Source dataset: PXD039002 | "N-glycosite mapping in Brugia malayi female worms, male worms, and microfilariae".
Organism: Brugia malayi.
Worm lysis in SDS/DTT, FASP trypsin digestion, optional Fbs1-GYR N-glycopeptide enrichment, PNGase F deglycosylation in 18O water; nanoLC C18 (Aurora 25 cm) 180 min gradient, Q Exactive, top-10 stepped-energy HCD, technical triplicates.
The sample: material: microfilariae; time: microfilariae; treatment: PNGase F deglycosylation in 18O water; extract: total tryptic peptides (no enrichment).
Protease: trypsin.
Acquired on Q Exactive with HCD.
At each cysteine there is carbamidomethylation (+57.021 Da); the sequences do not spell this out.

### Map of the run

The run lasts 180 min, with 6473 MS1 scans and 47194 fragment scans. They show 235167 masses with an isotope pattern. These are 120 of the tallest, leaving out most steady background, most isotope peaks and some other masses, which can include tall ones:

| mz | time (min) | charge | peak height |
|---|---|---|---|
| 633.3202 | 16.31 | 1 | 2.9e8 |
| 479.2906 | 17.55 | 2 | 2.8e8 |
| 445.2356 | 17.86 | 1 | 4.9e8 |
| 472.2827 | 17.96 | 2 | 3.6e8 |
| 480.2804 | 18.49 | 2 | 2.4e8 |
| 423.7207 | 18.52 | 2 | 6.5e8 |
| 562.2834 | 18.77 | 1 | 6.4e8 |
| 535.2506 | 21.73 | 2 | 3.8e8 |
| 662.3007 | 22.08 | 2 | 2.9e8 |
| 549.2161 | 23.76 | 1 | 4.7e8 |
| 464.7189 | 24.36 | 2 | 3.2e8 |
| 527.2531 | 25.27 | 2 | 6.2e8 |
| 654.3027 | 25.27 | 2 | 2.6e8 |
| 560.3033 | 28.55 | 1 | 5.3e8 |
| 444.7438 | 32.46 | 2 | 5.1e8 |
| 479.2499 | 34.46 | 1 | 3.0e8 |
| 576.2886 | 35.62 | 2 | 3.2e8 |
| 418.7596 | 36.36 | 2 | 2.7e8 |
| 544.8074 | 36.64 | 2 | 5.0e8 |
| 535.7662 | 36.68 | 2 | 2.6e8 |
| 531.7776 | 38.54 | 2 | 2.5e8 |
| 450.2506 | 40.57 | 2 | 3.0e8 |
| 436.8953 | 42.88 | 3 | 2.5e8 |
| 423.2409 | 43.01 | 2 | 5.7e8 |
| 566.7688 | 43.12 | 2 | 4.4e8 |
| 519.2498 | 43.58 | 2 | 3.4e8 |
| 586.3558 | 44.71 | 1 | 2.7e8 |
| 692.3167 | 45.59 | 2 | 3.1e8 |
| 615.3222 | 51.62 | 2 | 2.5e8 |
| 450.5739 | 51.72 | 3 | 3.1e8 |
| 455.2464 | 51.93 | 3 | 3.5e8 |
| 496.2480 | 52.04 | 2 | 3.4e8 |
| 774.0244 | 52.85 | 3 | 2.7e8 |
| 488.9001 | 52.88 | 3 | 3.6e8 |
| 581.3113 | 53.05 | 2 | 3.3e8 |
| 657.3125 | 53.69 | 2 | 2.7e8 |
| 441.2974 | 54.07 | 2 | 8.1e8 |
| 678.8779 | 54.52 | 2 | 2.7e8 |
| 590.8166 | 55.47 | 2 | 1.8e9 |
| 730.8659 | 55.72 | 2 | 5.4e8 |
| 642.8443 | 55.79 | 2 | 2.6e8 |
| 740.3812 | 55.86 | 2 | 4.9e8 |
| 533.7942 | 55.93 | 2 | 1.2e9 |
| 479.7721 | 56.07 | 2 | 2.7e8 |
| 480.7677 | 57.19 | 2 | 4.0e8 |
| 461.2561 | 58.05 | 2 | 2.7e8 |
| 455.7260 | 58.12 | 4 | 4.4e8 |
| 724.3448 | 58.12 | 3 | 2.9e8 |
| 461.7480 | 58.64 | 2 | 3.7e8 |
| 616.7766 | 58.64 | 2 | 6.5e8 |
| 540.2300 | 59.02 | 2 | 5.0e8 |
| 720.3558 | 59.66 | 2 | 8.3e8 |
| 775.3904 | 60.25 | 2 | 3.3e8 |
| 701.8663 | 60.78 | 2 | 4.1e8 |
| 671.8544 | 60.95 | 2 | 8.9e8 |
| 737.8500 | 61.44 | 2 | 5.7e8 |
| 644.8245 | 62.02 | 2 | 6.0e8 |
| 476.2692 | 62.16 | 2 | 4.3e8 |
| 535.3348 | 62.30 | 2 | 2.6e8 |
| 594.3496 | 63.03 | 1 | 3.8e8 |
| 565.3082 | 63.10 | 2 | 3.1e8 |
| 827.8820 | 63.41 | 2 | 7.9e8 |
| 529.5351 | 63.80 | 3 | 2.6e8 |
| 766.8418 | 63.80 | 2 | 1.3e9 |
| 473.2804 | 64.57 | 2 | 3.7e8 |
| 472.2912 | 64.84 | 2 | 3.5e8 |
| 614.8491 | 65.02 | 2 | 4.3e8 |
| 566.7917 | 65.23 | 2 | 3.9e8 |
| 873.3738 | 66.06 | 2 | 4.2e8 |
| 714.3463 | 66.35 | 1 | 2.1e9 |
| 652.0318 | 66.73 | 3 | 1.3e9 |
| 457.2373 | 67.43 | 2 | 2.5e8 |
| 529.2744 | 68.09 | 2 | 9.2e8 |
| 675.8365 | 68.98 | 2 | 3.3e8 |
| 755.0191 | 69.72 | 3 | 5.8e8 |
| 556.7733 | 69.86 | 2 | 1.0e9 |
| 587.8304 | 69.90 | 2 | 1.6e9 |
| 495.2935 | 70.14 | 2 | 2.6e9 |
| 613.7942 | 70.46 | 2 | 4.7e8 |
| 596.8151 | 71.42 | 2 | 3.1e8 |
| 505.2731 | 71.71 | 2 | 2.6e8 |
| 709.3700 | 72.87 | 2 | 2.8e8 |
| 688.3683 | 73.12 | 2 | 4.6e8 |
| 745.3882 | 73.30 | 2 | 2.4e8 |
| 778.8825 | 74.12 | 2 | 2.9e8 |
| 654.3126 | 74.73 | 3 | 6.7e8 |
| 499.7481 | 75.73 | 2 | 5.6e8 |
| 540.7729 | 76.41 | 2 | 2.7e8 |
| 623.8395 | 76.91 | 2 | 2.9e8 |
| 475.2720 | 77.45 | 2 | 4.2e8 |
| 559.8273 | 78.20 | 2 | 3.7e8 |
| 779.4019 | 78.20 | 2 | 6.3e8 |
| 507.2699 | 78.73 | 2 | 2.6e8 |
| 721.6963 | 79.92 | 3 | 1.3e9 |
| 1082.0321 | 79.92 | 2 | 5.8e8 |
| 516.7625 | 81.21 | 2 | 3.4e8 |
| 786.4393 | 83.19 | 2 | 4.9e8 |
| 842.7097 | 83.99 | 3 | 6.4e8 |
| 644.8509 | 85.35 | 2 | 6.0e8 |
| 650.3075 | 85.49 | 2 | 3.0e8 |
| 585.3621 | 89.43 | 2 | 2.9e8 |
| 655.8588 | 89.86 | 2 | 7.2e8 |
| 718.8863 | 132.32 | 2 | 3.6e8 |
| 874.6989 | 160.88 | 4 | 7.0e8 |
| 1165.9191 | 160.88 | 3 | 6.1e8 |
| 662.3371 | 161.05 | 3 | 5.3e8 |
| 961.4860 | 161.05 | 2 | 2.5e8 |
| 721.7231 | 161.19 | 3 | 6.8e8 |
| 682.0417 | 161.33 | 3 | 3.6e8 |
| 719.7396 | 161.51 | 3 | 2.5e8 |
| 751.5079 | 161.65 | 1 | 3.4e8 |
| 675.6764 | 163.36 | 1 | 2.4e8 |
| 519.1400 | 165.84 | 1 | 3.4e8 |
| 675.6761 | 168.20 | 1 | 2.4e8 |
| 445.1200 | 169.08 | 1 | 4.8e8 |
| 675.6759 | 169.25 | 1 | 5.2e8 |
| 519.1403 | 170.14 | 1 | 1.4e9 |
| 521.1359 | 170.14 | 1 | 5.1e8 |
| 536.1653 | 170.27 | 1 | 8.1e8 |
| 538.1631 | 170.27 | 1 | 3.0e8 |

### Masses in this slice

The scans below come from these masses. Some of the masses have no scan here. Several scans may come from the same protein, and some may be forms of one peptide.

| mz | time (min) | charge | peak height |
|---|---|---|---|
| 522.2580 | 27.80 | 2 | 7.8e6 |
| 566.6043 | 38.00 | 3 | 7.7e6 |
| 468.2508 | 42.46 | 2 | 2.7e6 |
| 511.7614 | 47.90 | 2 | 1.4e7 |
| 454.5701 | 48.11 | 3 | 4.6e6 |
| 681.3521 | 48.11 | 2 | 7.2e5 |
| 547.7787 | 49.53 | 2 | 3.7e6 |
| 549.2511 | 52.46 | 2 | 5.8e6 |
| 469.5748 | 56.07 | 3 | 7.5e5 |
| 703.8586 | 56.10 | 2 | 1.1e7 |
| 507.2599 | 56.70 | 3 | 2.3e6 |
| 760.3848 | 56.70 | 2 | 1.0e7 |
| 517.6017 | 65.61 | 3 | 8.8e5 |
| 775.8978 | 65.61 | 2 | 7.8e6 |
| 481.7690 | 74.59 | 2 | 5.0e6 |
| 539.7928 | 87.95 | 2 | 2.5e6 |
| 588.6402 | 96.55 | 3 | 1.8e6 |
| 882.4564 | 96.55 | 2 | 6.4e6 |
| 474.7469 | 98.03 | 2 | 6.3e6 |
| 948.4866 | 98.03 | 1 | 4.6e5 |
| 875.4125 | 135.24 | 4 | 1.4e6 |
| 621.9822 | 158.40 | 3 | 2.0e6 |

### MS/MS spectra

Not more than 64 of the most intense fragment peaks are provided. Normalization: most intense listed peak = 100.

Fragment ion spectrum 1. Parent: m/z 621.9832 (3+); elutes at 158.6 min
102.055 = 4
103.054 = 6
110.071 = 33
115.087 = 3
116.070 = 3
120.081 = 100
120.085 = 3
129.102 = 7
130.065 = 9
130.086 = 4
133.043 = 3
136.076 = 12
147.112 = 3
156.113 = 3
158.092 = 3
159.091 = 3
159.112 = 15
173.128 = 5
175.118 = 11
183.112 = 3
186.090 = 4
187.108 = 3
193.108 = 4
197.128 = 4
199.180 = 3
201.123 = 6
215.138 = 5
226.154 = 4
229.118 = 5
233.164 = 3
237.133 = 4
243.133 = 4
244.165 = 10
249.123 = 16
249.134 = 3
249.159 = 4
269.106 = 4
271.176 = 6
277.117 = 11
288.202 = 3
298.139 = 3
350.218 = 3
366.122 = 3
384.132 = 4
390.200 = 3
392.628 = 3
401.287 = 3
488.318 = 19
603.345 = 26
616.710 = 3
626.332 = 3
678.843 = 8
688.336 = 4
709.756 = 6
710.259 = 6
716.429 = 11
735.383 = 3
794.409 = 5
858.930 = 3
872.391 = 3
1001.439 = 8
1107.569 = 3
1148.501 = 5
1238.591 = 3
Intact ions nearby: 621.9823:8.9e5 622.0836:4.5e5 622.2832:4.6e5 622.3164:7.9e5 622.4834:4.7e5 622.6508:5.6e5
Assigned peaks: 102.055 [immonium E] | 110.071 [immonium H] | 120.081 [immonium F] | 158.092 [y1-NH3] | 173.128 [internal-SL-CO] | 175.118 [y1] | 183.112 [internal-SL-H2O] | 201.123 [internal-SL] | 215.138 [internal-EI-CO] | 229.118 [internal-ID] | 237.133 [internal-VH] | 243.133 [internal-EI] | 249.123 [a2] | 269.106 [internal-HM] | 271.176 [y2-NH3] | 277.117 [b2] | 288.202 [y2] | 350.218 [internal-IVH] | 384.132 [internal-HMD] | 390.200 [b3] | 401.287 [y3] | 488.318 [y4] | 603.345 [y5] | 626.332 [b5] | 688.336 [y11²⁺] | 716.429 [y6] | 794.409 [y13²⁺] | 858.930 [y14²⁺] | 872.391 [b7] | 1001.439 [b8] | 1107.569 [y9] | 1148.501 [b9] | 1238.591 [y10]
ID: FEIVHMDEFIDSLLR
Reliability: high
From: Pre-mRNA-splicing factor 38 (Bma-prp-38, A0A4E9FD79)

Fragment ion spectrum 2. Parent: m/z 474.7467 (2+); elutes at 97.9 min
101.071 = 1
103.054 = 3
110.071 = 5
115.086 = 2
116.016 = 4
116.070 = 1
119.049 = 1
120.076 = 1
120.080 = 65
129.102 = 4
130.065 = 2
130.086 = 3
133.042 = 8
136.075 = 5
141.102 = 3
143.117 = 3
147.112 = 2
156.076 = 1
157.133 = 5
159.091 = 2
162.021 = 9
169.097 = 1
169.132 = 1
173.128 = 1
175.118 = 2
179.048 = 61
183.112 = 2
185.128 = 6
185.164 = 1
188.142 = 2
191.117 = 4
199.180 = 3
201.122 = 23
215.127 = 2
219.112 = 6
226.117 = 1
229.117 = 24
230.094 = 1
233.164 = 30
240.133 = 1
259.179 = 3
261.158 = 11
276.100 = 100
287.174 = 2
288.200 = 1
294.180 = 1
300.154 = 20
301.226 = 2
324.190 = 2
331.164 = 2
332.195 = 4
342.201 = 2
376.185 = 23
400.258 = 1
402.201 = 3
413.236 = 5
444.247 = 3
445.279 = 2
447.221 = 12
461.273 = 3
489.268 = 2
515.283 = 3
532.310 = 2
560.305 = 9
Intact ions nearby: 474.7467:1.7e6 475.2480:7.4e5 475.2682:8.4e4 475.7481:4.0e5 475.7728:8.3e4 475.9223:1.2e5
Assigned peaks: 120.080 [immonium F] | 133.042 [immonium C(cam)] | 157.133 [internal-IA-CO] | 179.048 [y1] | 185.128 [internal-IA] | 201.122 [internal-ID-CO] | 229.117 [internal-ID] | 233.164 [a2] | 261.158 [b2] | 276.100 [y2] | 300.154 [internal-DIA] | 342.201 [internal-IDI] | 376.185 [b3] | 413.236 [internal-IDIA] | 461.273 [a4] | 489.268 [b4] | 532.310 [a5] | 560.305 [b5]
ID: FIDIAIPC
Reliability: high
From: Small ribosomal subunit protein uS2 (Bm1_41245, A8Q2H5)

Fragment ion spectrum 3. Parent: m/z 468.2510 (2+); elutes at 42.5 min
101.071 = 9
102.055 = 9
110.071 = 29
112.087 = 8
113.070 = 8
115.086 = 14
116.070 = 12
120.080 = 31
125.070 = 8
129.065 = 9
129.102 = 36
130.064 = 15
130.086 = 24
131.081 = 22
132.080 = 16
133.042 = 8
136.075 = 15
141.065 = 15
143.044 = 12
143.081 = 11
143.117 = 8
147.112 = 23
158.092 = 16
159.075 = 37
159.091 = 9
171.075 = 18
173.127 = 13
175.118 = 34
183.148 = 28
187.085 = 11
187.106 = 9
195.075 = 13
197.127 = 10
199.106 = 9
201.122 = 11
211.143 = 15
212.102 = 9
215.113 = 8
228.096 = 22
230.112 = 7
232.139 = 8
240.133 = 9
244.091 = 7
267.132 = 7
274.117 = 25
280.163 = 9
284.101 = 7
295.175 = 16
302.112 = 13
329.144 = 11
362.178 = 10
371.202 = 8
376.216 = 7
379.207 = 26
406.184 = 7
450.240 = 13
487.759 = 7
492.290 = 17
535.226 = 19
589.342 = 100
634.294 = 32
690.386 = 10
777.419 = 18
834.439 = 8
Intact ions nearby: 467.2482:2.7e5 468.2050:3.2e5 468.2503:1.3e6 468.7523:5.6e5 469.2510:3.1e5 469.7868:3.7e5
Assigned peaks: 112.087 [immonium R-NH3] | 120.080 [immonium F] | 131.081 [a2] | 141.065 [b2-H2O] | 158.092 [y1-NH3] | 159.075 [b2] | 175.118 [y1] | 183.148 [internal-PI-CO] | 199.106 [internal-TP] | 211.143 [internal-PI] | 215.113 [y2-NH3] | 228.096 [b3-H2O] | 232.139 [y2] | 295.175 [y5²⁺] | 329.144 [b4-H2O] | 362.178 [y3-NH3] | 379.207 [y3] | 492.290 [y4] | 589.342 [y5] | 690.386 [y6] | 777.419 [y7] | 834.439 [y8]
ID: TGSTPIFGR
Reliability: high
From: Small ribosomal subunit protein uS2 (Bm1_41245, A8Q2H5)

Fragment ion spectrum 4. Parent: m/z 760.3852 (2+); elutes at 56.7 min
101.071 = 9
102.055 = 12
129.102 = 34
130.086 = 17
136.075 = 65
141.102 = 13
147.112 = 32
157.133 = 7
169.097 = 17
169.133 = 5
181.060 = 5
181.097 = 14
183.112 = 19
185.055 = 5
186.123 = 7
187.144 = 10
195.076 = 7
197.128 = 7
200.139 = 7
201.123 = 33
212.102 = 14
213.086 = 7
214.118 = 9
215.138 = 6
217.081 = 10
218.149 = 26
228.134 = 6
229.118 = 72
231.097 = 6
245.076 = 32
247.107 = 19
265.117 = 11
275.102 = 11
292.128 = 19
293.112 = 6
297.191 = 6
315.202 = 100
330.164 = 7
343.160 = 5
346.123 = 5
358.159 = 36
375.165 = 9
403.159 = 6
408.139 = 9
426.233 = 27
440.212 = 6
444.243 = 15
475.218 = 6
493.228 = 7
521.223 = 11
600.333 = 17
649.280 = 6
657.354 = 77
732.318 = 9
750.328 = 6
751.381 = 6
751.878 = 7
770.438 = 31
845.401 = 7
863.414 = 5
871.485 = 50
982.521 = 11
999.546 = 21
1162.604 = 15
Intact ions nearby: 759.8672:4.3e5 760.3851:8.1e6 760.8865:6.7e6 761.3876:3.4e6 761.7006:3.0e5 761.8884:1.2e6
Assigned peaks: 101.071 [immonium Q] | 102.055 [immonium E] | 129.102 [y1-H2O] | 130.086 [y1-NH3] | 136.075 [immonium Y] | 141.102 [internal-PA-CO] | 147.112 [y1] | 169.097 [internal-PA] | 187.144 [internal-TI-CO] | 197.128 [internal-TI-H2O] | 200.139 [y2-H2O] | 201.123 [a2] | 214.118 [internal-GGV] | 215.138 [internal-TI] | 217.081 [internal-DE-CO] | 218.149 [y2] | 228.134 [internal-IGG] | 229.118 [b2] | 245.076 [internal-DE] | 265.117 [internal-EY-CO] | 275.102 [internal-EY-H2O] | 292.128 [internal-YQ] | 293.112 [internal-EY] | 297.191 [y3-H2O] | 315.202 [y3] | 330.164 [a3] | 343.160 [internal-GGVE] | 358.159 [b3] | 408.139 [internal-DEY] | 426.233 [y4-H2O] | 444.243 [y4] | 493.228 [a4] | 521.223 [b4] | 600.333 [y6] | 649.280 [b5] | 657.354 [y7] | 732.318 [b6-H2O] | 750.328 [b6] | 751.381 [prec-H2O²⁺] | 751.878 [prec-H2O²⁺ iso1] | 770.438 [y8] | 845.401 [b7-H2O] | 863.414 [b7] | 871.485 [y9] | 982.521 [y10-NH3] | 999.546 [y10] | 1162.604 [y11]
ID: IDEYQTIGGVEPAK
Reliability: high
From: a variant or close relative of Small ribosomal subunit protein uS2 (Bm1_41245, A8Q2H5)

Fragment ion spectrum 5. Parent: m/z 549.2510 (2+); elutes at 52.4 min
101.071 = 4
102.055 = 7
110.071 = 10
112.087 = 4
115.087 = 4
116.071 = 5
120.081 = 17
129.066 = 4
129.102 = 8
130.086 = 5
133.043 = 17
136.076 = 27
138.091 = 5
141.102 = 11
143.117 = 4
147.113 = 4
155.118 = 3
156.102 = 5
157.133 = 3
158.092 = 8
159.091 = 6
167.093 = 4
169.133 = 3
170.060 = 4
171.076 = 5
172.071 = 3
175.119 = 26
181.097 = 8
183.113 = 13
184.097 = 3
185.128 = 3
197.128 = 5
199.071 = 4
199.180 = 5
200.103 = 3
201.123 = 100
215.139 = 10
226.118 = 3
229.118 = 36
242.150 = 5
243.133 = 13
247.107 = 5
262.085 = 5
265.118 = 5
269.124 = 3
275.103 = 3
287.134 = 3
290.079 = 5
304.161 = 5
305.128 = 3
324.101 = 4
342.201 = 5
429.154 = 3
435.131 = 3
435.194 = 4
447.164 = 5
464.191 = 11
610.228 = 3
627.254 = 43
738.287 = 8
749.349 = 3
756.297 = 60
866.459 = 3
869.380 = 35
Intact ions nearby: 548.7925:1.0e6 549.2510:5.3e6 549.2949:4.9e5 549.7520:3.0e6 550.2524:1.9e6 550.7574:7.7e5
Assigned peaks: 102.055 [immonium E] | 112.087 [immonium R-NH3] | 133.043 [immonium C(cam)] | 136.076 [immonium Y] | 158.092 [y1-NH3] | 175.119 [y1] | 201.123 [a2] | 215.139 [internal-IE-CO] | 229.118 [b2] | 243.133 [internal-IE] | 262.085 [internal-CE-CO] | 287.134 [y2-NH3] | 290.079 [internal-CE] | 304.161 [y2] | 305.128 [y4-H2O²⁺] | 324.101 [internal-YC] | 342.201 [b3] | 435.194 [y6²⁺] | 447.164 [y3-NH3] | 464.191 [y3] | 610.228 [y4-NH3] | 627.254 [y4] | 738.287 [y5-H2O] | 756.297 [y5] | 869.380 [y6]
ID: DLIEYCER
Reliability: high
From: Guanine nucleotide-binding protein subunit gamma (bma-gpc-1, A0A0J9XVA6)

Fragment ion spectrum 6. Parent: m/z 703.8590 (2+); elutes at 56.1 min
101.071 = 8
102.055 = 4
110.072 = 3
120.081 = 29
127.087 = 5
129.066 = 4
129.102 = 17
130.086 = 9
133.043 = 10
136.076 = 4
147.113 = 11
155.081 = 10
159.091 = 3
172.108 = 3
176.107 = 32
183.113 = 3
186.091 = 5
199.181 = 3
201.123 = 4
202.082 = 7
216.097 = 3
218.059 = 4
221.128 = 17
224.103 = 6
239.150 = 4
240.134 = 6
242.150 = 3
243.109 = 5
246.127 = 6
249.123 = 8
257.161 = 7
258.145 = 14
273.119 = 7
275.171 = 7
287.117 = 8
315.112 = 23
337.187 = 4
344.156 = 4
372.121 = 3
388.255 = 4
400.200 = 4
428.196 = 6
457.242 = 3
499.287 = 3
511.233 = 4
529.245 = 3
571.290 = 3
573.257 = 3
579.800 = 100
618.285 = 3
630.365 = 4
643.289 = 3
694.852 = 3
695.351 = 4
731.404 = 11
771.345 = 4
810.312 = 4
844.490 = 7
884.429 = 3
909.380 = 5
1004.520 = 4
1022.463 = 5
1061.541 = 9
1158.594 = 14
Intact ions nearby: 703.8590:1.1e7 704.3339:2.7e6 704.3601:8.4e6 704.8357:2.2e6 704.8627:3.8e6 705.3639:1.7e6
Assigned peaks: 101.071 [immonium Q] | 120.081 [immonium F] | 127.087 [internal-PG-CO] | 129.102 [y1-H2O] | 130.086 [y1-NH3] | 133.043 [immonium C(cam)] | 147.113 [y1] | 155.081 [internal-PG] | 216.097 [internal-TN] | 218.059 [internal-GC] | 221.128 [a2] | 242.150 [internal-QI] | 243.109 [internal-NQ] | 249.123 [b2] | 257.161 [y2-H2O] | 258.145 [y2-NH3] | 275.171 [y2] | 315.112 [internal-PGC] | 344.156 [internal-TNQ] | 388.255 [y3] | 428.196 [internal-PGCL] | 457.242 [internal-LTNQ] | 499.287 [y4-NH3] | 529.245 [internal-PGCLT] | 571.290 [y10-NH3²⁺] | 579.800 [y10²⁺] | 643.289 [internal-PGCLTN] | 694.852 [prec-H2O²⁺] | 695.351 [prec-NH3²⁺] | 731.404 [y6] | 844.490 [y7] | 1004.520 [y8] | 1061.541 [y9] | 1158.594 [y10]
ID: FTPGCLTNQIQK
Reliability: high
From: Small ribosomal subunit protein uS2 (Bm1_41245, A8Q2H5)

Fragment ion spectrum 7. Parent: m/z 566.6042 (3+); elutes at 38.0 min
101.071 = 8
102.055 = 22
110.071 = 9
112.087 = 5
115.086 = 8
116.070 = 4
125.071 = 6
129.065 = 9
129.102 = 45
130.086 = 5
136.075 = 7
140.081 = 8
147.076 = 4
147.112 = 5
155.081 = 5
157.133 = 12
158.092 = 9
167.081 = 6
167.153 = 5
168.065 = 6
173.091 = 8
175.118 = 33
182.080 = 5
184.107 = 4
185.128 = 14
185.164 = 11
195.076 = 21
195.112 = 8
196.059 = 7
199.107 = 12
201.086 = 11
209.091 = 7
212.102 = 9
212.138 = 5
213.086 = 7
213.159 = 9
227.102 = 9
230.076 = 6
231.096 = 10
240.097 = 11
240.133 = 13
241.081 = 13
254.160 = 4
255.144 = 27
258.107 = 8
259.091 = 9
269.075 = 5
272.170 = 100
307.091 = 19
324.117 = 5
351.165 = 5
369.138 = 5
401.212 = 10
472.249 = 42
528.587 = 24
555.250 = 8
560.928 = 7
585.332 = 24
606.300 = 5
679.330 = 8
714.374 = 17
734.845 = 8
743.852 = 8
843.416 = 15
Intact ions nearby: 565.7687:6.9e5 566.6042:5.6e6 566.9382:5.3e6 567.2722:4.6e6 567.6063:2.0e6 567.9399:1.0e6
Assigned peaks: 101.071 [immonium Q] | 102.055 [immonium E] | 112.087 [immonium R-NH3] | 157.133 [internal-LA-CO] | 158.092 [y1-NH3] | 173.091 [internal-AE-CO] | 175.118 [y1] | 184.107 [a2] | 185.128 [internal-LA] | 195.076 [b2-NH3] | 199.107 [internal-PE-CO] | 201.086 [internal-AE] | 209.091 [internal-PE-H2O] | 212.102 [b2] | 227.102 [internal-PE] | 231.096 [internal-EE-CO] | 240.097 [internal-EQ-H2O] | 241.081 [internal-EE-H2O] | 254.160 [y2-H2O] | 255.144 [y2-NH3] | 258.107 [internal-EQ] | 259.091 [internal-EE] | 272.170 [y2] | 324.117 [b3-NH3] | 401.212 [y3] | 472.249 [y4] | 528.587 [y13³⁺] | 560.928 [prec-NH3³⁺] | 585.332 [y5] | 606.300 [y10-NH3²⁺] | 679.330 [y11²⁺] | 714.374 [y6] | 734.845 [y12-H2O²⁺] | 743.852 [y12²⁺] | 843.416 [y7]
ID: NPEEQEKEELAEPR
Reliability: high
From: Small ribosomal subunit protein uS2 (Bm1_41245, A8Q2H5)

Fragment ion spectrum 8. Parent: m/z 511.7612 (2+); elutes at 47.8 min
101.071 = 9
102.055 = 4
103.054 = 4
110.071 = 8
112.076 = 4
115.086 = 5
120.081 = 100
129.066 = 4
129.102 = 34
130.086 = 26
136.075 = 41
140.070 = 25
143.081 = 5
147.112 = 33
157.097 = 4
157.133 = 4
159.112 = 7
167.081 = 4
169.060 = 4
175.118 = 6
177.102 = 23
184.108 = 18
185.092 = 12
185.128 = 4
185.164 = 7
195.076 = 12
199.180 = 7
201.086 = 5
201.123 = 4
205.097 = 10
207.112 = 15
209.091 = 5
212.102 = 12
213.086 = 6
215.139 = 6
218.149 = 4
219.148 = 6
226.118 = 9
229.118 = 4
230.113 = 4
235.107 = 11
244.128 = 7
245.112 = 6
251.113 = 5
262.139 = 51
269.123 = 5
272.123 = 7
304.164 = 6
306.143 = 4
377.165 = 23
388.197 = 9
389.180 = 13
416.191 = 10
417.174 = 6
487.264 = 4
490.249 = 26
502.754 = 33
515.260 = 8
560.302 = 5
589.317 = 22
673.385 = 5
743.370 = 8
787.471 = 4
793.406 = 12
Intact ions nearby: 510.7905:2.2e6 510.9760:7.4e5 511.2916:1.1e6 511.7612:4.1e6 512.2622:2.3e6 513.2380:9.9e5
Assigned peaks: 101.071 [a1] | 120.081 [immonium F] | 129.102 [y1-H2O] | 130.086 [y1-NH3] | 147.112 [y1] | 177.102 [internal-GF-CO] | 201.123 [internal-LD-CO] | 205.097 [internal-GF] | 212.102 [b2-H2O] | 213.086 [b2-NH3] | 229.118 [internal-LD] | 230.113 [b2] | 244.128 [y2-H2O] | 245.112 [y2-NH3] | 262.139 [y2] | 269.123 [b3-H2O] | 304.164 [internal-GFV] | 306.143 [internal-TGF] | 377.165 [y3] | 416.191 [b4-H2O] | 417.174 [b4-NH3] | 490.249 [y4] | 502.754 [prec-H2O²⁺] | 515.260 [b5-H2O] | 589.317 [y5] | 743.370 [b7-H2O] | 793.406 [y7]
ID: QTGFVLDDK
Reliability: high
From: Small ribosomal subunit protein uS2 (Bm1_41245, A8Q2H5)

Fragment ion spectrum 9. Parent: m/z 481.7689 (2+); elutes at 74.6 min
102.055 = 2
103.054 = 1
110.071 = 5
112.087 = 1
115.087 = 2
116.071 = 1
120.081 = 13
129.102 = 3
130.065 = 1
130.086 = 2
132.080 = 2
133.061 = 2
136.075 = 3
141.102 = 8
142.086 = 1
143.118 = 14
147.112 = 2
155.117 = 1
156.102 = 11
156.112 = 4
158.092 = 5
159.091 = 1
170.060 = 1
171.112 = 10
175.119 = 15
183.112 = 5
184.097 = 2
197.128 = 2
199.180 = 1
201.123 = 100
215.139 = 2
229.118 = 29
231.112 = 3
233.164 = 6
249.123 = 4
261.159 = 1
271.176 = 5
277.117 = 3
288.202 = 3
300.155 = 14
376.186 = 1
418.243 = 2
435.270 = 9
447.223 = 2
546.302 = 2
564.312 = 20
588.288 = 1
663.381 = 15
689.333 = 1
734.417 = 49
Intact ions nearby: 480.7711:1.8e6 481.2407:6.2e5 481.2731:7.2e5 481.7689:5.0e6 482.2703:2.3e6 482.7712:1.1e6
Assigned peaks: 102.055 [immonium E] | 112.087 [immonium R-NH3] | 120.081 [immonium F] | 143.118 [internal-AV-CO] | 158.092 [y1-NH3] | 171.112 [internal-AV] | 175.119 [y1] | 201.123 [a2] | 229.118 [b2] | 233.164 [internal-FI-CO] | 249.123 [internal-EF-CO] | 261.159 [internal-FI] | 271.176 [y2-NH3] | 277.117 [internal-EF] | 288.202 [y2] | 300.155 [b3] | 376.186 [internal-VEF] | 418.243 [y3-NH3] | 435.270 [y3] | 447.223 [internal-AVEF] | 546.302 [y4-H2O] | 564.312 [y4] | 663.381 [y5] | 734.417 [y6]
ID: DIAVEFIR
Reliability: high
From: Pre-mRNA-splicing factor 38 (Bma-prp-38, A0A4E9FD79)

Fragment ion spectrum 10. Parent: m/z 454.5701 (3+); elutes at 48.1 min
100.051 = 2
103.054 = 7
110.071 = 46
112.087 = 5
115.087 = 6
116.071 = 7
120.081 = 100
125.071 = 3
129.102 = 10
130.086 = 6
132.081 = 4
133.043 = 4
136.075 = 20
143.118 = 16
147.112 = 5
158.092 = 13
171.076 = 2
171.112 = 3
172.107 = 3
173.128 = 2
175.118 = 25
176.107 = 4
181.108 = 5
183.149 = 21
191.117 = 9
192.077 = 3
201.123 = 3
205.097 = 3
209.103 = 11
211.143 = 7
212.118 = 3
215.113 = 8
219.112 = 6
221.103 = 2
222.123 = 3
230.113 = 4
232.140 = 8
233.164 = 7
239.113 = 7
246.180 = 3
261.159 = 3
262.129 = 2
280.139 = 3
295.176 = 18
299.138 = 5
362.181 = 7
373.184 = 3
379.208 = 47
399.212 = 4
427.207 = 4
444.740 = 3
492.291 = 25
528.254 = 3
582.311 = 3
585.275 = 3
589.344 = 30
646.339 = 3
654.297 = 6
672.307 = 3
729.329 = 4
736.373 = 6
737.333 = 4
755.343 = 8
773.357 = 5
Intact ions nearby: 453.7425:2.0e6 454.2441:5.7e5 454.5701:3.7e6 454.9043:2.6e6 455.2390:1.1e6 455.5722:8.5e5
Against scan 3, the neutral mass is about 426.20 Da heavier. The peaks in common include that scan's y1, y2, y3, y4, y5 and y5²⁺. Shifted by that mass: that scan's b2 to 585.275 (b6 here).
Assigned peaks: 110.071 [immonium H] | 112.087 [immonium R-NH3] | 120.081 [immonium F] | 158.092 [y1-NH3] | 175.118 [y1] | 181.108 [internal-AH-CO] | 183.149 [internal-PI-CO] | 191.117 [a2] | 205.097 [internal-FG] | 209.103 [internal-AH] | 211.143 [internal-PI] | 215.113 [y2-NH3] | 219.112 [b2] | 221.103 [internal-HT-H2O] | 232.140 [y2] | 233.164 [internal-IF-CO] | 239.113 [internal-HT] | 261.159 [internal-IF] | 280.139 [internal-AAH] | 295.176 [y5²⁺] | 362.181 [y3-NH3] | 379.208 [y3] | 399.212 [a4] | 427.207 [b4] | 492.291 [y4] | 528.254 [b5] | 585.275 [b6] | 589.344 [y5] | 654.297 [b7-H2O] | 672.307 [b7] | 755.343 [b8-H2O] | 773.357 [b8]
ID: FAAHTGSTPIFGR
Reliability: high
From: Small ribosomal subunit protein uS2 (Bm1_41245, A8Q2H5)

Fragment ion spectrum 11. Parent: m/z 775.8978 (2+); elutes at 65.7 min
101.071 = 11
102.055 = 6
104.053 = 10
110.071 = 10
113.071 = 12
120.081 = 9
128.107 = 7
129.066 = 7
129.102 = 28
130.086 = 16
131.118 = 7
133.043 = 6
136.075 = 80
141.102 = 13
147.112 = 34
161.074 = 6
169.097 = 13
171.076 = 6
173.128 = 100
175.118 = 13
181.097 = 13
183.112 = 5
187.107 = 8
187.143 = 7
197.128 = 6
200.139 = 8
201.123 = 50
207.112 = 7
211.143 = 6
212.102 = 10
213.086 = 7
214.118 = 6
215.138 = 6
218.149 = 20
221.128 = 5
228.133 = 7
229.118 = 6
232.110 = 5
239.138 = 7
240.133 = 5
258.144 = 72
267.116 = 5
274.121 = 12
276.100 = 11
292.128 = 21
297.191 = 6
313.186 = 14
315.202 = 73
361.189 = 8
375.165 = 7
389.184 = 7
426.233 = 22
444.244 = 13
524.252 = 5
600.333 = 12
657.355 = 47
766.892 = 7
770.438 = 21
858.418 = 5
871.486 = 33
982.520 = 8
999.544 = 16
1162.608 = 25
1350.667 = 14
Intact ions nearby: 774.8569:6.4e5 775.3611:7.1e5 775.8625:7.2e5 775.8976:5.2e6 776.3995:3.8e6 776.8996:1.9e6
Assigned peaks: 101.071 [immonium Q] | 102.055 [immonium E] | 104.053 [immonium M] | 129.102 [y1-H2O] | 130.086 [y1-NH3] | 136.075 [immonium Y] | 141.102 [internal-PA-CO] | 147.112 [y1] | 169.097 [internal-PA] | 173.128 [a2] | 183.112 [b2-H2O] | 187.143 [internal-TI-CO] | 197.128 [internal-TI-H2O] | 200.139 [y2-H2O] | 201.123 [b2] | 214.118 [internal-GGV] | 215.138 [internal-TI] | 218.149 [y2] | 228.133 [internal-IGG] | 229.118 [internal-VE] | 240.133 [b3-H2O] | 258.144 [b3] | 292.128 [internal-YQ] | 297.191 [y3-H2O] | 315.202 [y3] | 361.189 [a4] | 389.184 [b4] | 426.233 [y4-H2O] | 444.244 [y4] | 600.333 [y6] | 657.355 [y7] | 766.892 [prec-H2O²⁺] | 770.438 [y8] | 871.486 [y9] | 982.520 [y10-NH3] | 999.544 [y10] | 1162.608 [y11] | 1350.667 [y13]
ID: SIGMYQTIGGVEPAK
Reliability: high
From: Small ribosomal subunit protein uS2 (Bm1_41245, A8Q2H5)

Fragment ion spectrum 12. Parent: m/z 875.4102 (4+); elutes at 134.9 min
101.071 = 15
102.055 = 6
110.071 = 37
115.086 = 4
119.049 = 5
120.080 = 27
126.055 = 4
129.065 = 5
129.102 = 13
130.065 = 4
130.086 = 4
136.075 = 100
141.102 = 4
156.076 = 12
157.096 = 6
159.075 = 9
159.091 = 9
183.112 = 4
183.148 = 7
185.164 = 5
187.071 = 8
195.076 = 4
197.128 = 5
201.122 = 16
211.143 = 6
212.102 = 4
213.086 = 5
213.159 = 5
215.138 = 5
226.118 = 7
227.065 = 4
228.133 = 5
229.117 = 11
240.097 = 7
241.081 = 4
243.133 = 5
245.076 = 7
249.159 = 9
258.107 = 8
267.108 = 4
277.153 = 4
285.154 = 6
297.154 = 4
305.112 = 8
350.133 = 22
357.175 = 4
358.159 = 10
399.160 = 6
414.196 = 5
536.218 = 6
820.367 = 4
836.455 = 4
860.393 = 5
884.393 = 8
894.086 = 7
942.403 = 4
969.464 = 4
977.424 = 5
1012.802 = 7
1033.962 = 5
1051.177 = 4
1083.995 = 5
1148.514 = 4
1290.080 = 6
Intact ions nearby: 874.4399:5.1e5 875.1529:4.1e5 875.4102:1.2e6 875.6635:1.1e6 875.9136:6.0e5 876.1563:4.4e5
Assigned peaks: 101.071 [immonium Q] | 102.055 [immonium E] | 110.071 [immonium H] | 129.102 [internal-VG-CO] | 136.075 [immonium Y] | 156.076 [y1] | 157.096 [internal-VG] | 159.075 [a2] | 185.164 [internal-LV-CO] | 187.071 [b2] | 201.122 [internal-DL-CO] | 213.086 [internal-DP] | 213.159 [internal-LV] | 215.138 [internal-LE-CO] | 227.065 [internal-ED-H2O] | 228.133 [internal-VQ] | 229.117 [internal-DL] | 240.097 [internal-QE-H2O] | 243.133 [internal-LE] | 245.076 [internal-ED] | 249.159 [internal-YL-CO] | 258.107 [internal-QE] | 267.108 [y2-H2O] | 277.153 [internal-YL] | 285.154 [internal-GVQ] | 350.133 [b3] | 357.175 [internal-VQE] | 358.159 [internal-LED] | 399.160 [y3] | 414.196 [internal-GVQE] | 536.218 [y4] | 820.367 [b7] | 860.393 [y22³⁺] | 884.393 [y14²⁺] | 969.464 [y25³⁺] | 977.424 [y16²⁺] | 1033.962 [y17²⁺] | 1290.080 [y22²⁺]
ID: DAYLEDLVGVQEVIADPTHQSYYNQIHNEH as its M+1 isotope
Reliability: fairly high
From: NADH dehydrogenase [ubiquinone] 1 alpha subcomplex subunit 10, mitochondrial (bma-nuo-4, A0A0H5SNW0)

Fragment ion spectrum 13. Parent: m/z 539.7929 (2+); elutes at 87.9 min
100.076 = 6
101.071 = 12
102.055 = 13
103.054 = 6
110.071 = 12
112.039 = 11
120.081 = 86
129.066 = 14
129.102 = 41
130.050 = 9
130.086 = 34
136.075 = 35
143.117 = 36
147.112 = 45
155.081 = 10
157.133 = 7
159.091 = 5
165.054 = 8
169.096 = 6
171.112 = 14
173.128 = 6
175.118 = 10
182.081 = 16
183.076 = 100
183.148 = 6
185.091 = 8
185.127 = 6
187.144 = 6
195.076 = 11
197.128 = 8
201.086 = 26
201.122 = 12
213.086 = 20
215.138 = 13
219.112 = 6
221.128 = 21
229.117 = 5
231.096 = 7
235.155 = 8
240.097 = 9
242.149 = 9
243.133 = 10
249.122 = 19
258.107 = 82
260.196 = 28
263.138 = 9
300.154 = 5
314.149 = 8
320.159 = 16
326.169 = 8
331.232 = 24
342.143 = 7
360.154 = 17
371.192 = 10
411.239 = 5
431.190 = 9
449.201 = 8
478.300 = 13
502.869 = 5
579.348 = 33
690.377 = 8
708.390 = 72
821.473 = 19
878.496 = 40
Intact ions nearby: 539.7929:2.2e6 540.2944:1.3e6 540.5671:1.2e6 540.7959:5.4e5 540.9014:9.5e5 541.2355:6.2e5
Assigned peaks: 101.071 [internal-AG-CO] | 102.055 [a1] | 120.081 [immonium F] | 129.066 [internal-AG] | 129.102 [y1-H2O] | 130.050 [b1] | 130.086 [y1-NH3] | 143.117 [internal-GL-CO] | 147.112 [y1] | 157.133 [internal-AL-CO] | 171.112 [internal-GL] | 183.076 [b2-H2O] | 185.127 [internal-AL] | 201.086 [b2] | 213.086 [internal-ET-H2O] | 215.138 [internal-LE-CO] | 219.112 [internal-FA] | 221.128 [internal-TF-CO] | 231.096 [internal-ET] | 240.097 [b3-H2O] | 242.149 [internal-AGL] | 243.133 [internal-LE] | 249.122 [internal-TF] | 258.107 [b3] | 260.196 [y2] | 300.154 [internal-GLE] | 320.159 [internal-TFA] | 331.232 [y3] | 371.192 [b4] | 411.239 [y7²⁺] | 449.201 [internal-ETFA] | 478.300 [y4] | 579.348 [y5] | 690.377 [y6-H2O] | 708.390 [y6] | 821.473 [y7] | 878.496 [y8]
ID: (ac)-SAGLETFALK
Reliability: high
From: Small ribosomal subunit protein uS2 (Bm1_41245, A8Q2H5)

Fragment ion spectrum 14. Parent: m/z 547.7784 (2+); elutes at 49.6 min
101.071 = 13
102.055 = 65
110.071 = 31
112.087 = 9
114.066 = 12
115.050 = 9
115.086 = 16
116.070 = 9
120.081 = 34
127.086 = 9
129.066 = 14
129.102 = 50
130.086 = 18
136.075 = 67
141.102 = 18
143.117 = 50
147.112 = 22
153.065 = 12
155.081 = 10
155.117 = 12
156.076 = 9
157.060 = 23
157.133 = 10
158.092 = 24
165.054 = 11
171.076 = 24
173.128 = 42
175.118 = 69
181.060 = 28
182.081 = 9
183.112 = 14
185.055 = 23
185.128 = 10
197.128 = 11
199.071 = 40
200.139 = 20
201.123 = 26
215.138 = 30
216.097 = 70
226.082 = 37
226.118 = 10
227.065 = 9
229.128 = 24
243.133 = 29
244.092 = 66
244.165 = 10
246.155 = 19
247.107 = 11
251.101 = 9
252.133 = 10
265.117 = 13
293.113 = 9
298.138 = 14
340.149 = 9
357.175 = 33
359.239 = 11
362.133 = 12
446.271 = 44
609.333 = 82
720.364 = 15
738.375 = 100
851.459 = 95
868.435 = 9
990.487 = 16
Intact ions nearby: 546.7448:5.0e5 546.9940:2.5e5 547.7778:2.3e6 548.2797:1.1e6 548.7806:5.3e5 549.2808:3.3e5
Assigned peaks: 102.055 [immonium E] | 112.087 [immonium R-NH3] | 136.075 [immonium Y] | 157.133 [internal-IA-CO] | 158.092 [y1-NH3] | 173.128 [internal-SI-CO] | 175.118 [y1] | 183.112 [internal-SI-H2O] | 185.128 [internal-IA] | 201.123 [internal-SI] | 215.138 [internal-EL-CO] | 216.097 [a2] | 226.082 [b2-H2O] | 227.065 [b2-NH3] | 229.128 [y2-NH3] | 243.133 [internal-EL] | 244.092 [b2] | 246.155 [y2] | 251.101 [internal-YS] | 265.117 [internal-EY-CO] | 293.113 [internal-EY] | 340.149 [b3-NH3] | 357.175 [b3] | 359.239 [y3] | 446.271 [y4] | 609.333 [y5] | 720.364 [y6-H2O] | 738.375 [y6] | 851.459 [y7]
ID: NELEYSIAR
Reliability: high
From: NADH dehydrogenase [ubiquinone] 1 alpha subcomplex subunit 10, mitochondrial (bma-nuo-4, A0A0H5SNW0)

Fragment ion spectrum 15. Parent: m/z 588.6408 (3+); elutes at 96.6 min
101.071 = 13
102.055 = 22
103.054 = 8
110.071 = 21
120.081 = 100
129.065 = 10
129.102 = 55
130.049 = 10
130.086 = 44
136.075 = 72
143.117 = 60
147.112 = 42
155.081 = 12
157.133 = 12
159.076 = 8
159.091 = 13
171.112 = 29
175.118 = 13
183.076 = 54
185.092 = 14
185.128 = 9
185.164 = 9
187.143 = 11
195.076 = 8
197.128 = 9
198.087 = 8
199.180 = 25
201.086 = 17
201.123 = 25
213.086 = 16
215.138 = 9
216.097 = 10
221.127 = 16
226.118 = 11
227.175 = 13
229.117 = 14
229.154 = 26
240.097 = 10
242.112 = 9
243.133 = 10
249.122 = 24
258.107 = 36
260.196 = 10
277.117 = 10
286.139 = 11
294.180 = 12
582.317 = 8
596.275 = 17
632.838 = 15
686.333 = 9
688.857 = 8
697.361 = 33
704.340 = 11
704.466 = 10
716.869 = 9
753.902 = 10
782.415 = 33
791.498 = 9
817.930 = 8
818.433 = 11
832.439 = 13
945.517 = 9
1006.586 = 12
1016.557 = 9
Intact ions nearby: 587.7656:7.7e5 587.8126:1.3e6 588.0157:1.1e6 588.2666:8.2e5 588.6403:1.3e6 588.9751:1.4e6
Relative to scan 13, the neutral mass is about 685.33 Da heavier. Shared peaks include that scan's b1, b2, b3, y1 and y2. Shifted by that mass, divided by the ion's charge: scan 13's y3 to 1016.557 (y9 here), y7²⁺ to 753.902 (y13²⁺ here).
Assigned peaks: 101.071 [internal-AG-CO] | 102.055 [a1] | 120.081 [immonium F] | 129.065 [internal-AG] | 129.102 [y1-H2O] | 130.049 [b1] | 130.086 [y1-NH3] | 143.117 [internal-GL-CO] | 147.112 [y1] | 157.133 [internal-AL-CO] | 171.112 [internal-GL] | 183.076 [b2-H2O] | 185.128 [internal-AL] | 201.086 [b2] | 215.138 [internal-LE-CO] | 221.127 [internal-TF-CO] | 240.097 [b3-H2O] | 243.133 [internal-LE] | 249.122 [internal-TF] | 258.107 [b3] | 260.196 [y2] | 582.317 [y10²⁺] | 632.838 [y11²⁺] | 686.333 [y6-H2O] | 697.361 [y12²⁺] | 704.340 [y6] | 753.902 [y13²⁺] | 782.415 [y14²⁺] | 817.930 [y15²⁺] | 818.433 [y15²⁺ iso1] | 832.439 [y7] | 945.517 [y8] | 1016.557 [y9]
ID: (ac)-SAGLETFALKEEDAIK
Reliability: high
From: Small ribosomal subunit protein uS2 (Bm1_41245, A8Q2H5)

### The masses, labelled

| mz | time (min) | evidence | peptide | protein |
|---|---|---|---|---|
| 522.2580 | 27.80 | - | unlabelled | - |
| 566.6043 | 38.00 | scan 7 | NPEEQEKEELAEPR | Bm1_41245 |
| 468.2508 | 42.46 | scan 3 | TGSTPIFGR | Bm1_41245 |
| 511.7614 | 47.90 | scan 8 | QTGFVLDDK | Bm1_41245 |
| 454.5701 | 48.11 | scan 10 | FAAHTGSTPIFGR | Bm1_41245 |
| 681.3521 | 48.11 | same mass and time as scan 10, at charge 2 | FAAHTGSTPIFGR | Bm1_41245 |
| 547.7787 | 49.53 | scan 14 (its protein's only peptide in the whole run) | NELEYSIAR | bma-nuo-4 (rests on one peptide) |
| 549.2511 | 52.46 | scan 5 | DLIEYCER | bma-gpc-1 |
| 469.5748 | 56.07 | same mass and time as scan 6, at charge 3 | FTPGCLTNQIQK | Bm1_41245 |
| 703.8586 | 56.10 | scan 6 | FTPGCLTNQIQK | Bm1_41245 |
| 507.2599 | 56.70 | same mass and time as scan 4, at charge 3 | IDEYQTIGGVEPAK | a variant or close relative of Bm1_41245 |
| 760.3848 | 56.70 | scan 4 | IDEYQTIGGVEPAK | a variant or close relative of Bm1_41245 |
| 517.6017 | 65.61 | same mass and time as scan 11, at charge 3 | SIGMYQTIGGVEPAK | Bm1_41245 |
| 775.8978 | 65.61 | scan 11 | SIGMYQTIGGVEPAK | Bm1_41245 |
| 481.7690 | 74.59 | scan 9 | DIAVEFIR | Bma-prp-38 |
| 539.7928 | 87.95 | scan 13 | (ac)-SAGLETFALK | Bm1_41245 |
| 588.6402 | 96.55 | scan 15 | (ac)-SAGLETFALKEEDAIK | Bm1_41245 |
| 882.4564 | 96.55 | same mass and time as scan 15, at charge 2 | (ac)-SAGLETFALKEEDAIK | Bm1_41245 |
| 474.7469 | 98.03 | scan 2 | FIDIAIPC | Bm1_41245 |
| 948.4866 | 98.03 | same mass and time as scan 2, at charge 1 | FIDIAIPC | Bm1_41245 |
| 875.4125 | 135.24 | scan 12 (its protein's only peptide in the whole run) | DAYLEDLVGVQEVIADPTHQSYYNQIHNEH as its M+1 isotope | bma-nuo-4 (rests on one peptide) |
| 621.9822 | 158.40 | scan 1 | FEIVHMDEFIDSLLR | Bma-prp-38 |

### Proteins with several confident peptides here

- Scans 1 and 9: 2 peptides of Pre-mRNA-splicing factor 38 (Bma-prp-38, A0A4E9FD79). These scans cover residues 85-92 and 139-153 of its 291 residues.
- Scans 2, 3, 4, 6, 7, 8, 10, 11, 13 and 15: 10 peptides of Small ribosomal subunit protein uS2 (Bm1_41245, A8Q2H5) or of its close relatives.
- Scans 12 and 14: 2 peptides of NADH dehydrogenase [ubiquinone] 1 alpha subcomplex subunit 10, mitochondrial (bma-nuo-4, A0A0H5SNW0). These scans cover residues 321-329 and 411-440 of its 440 residues.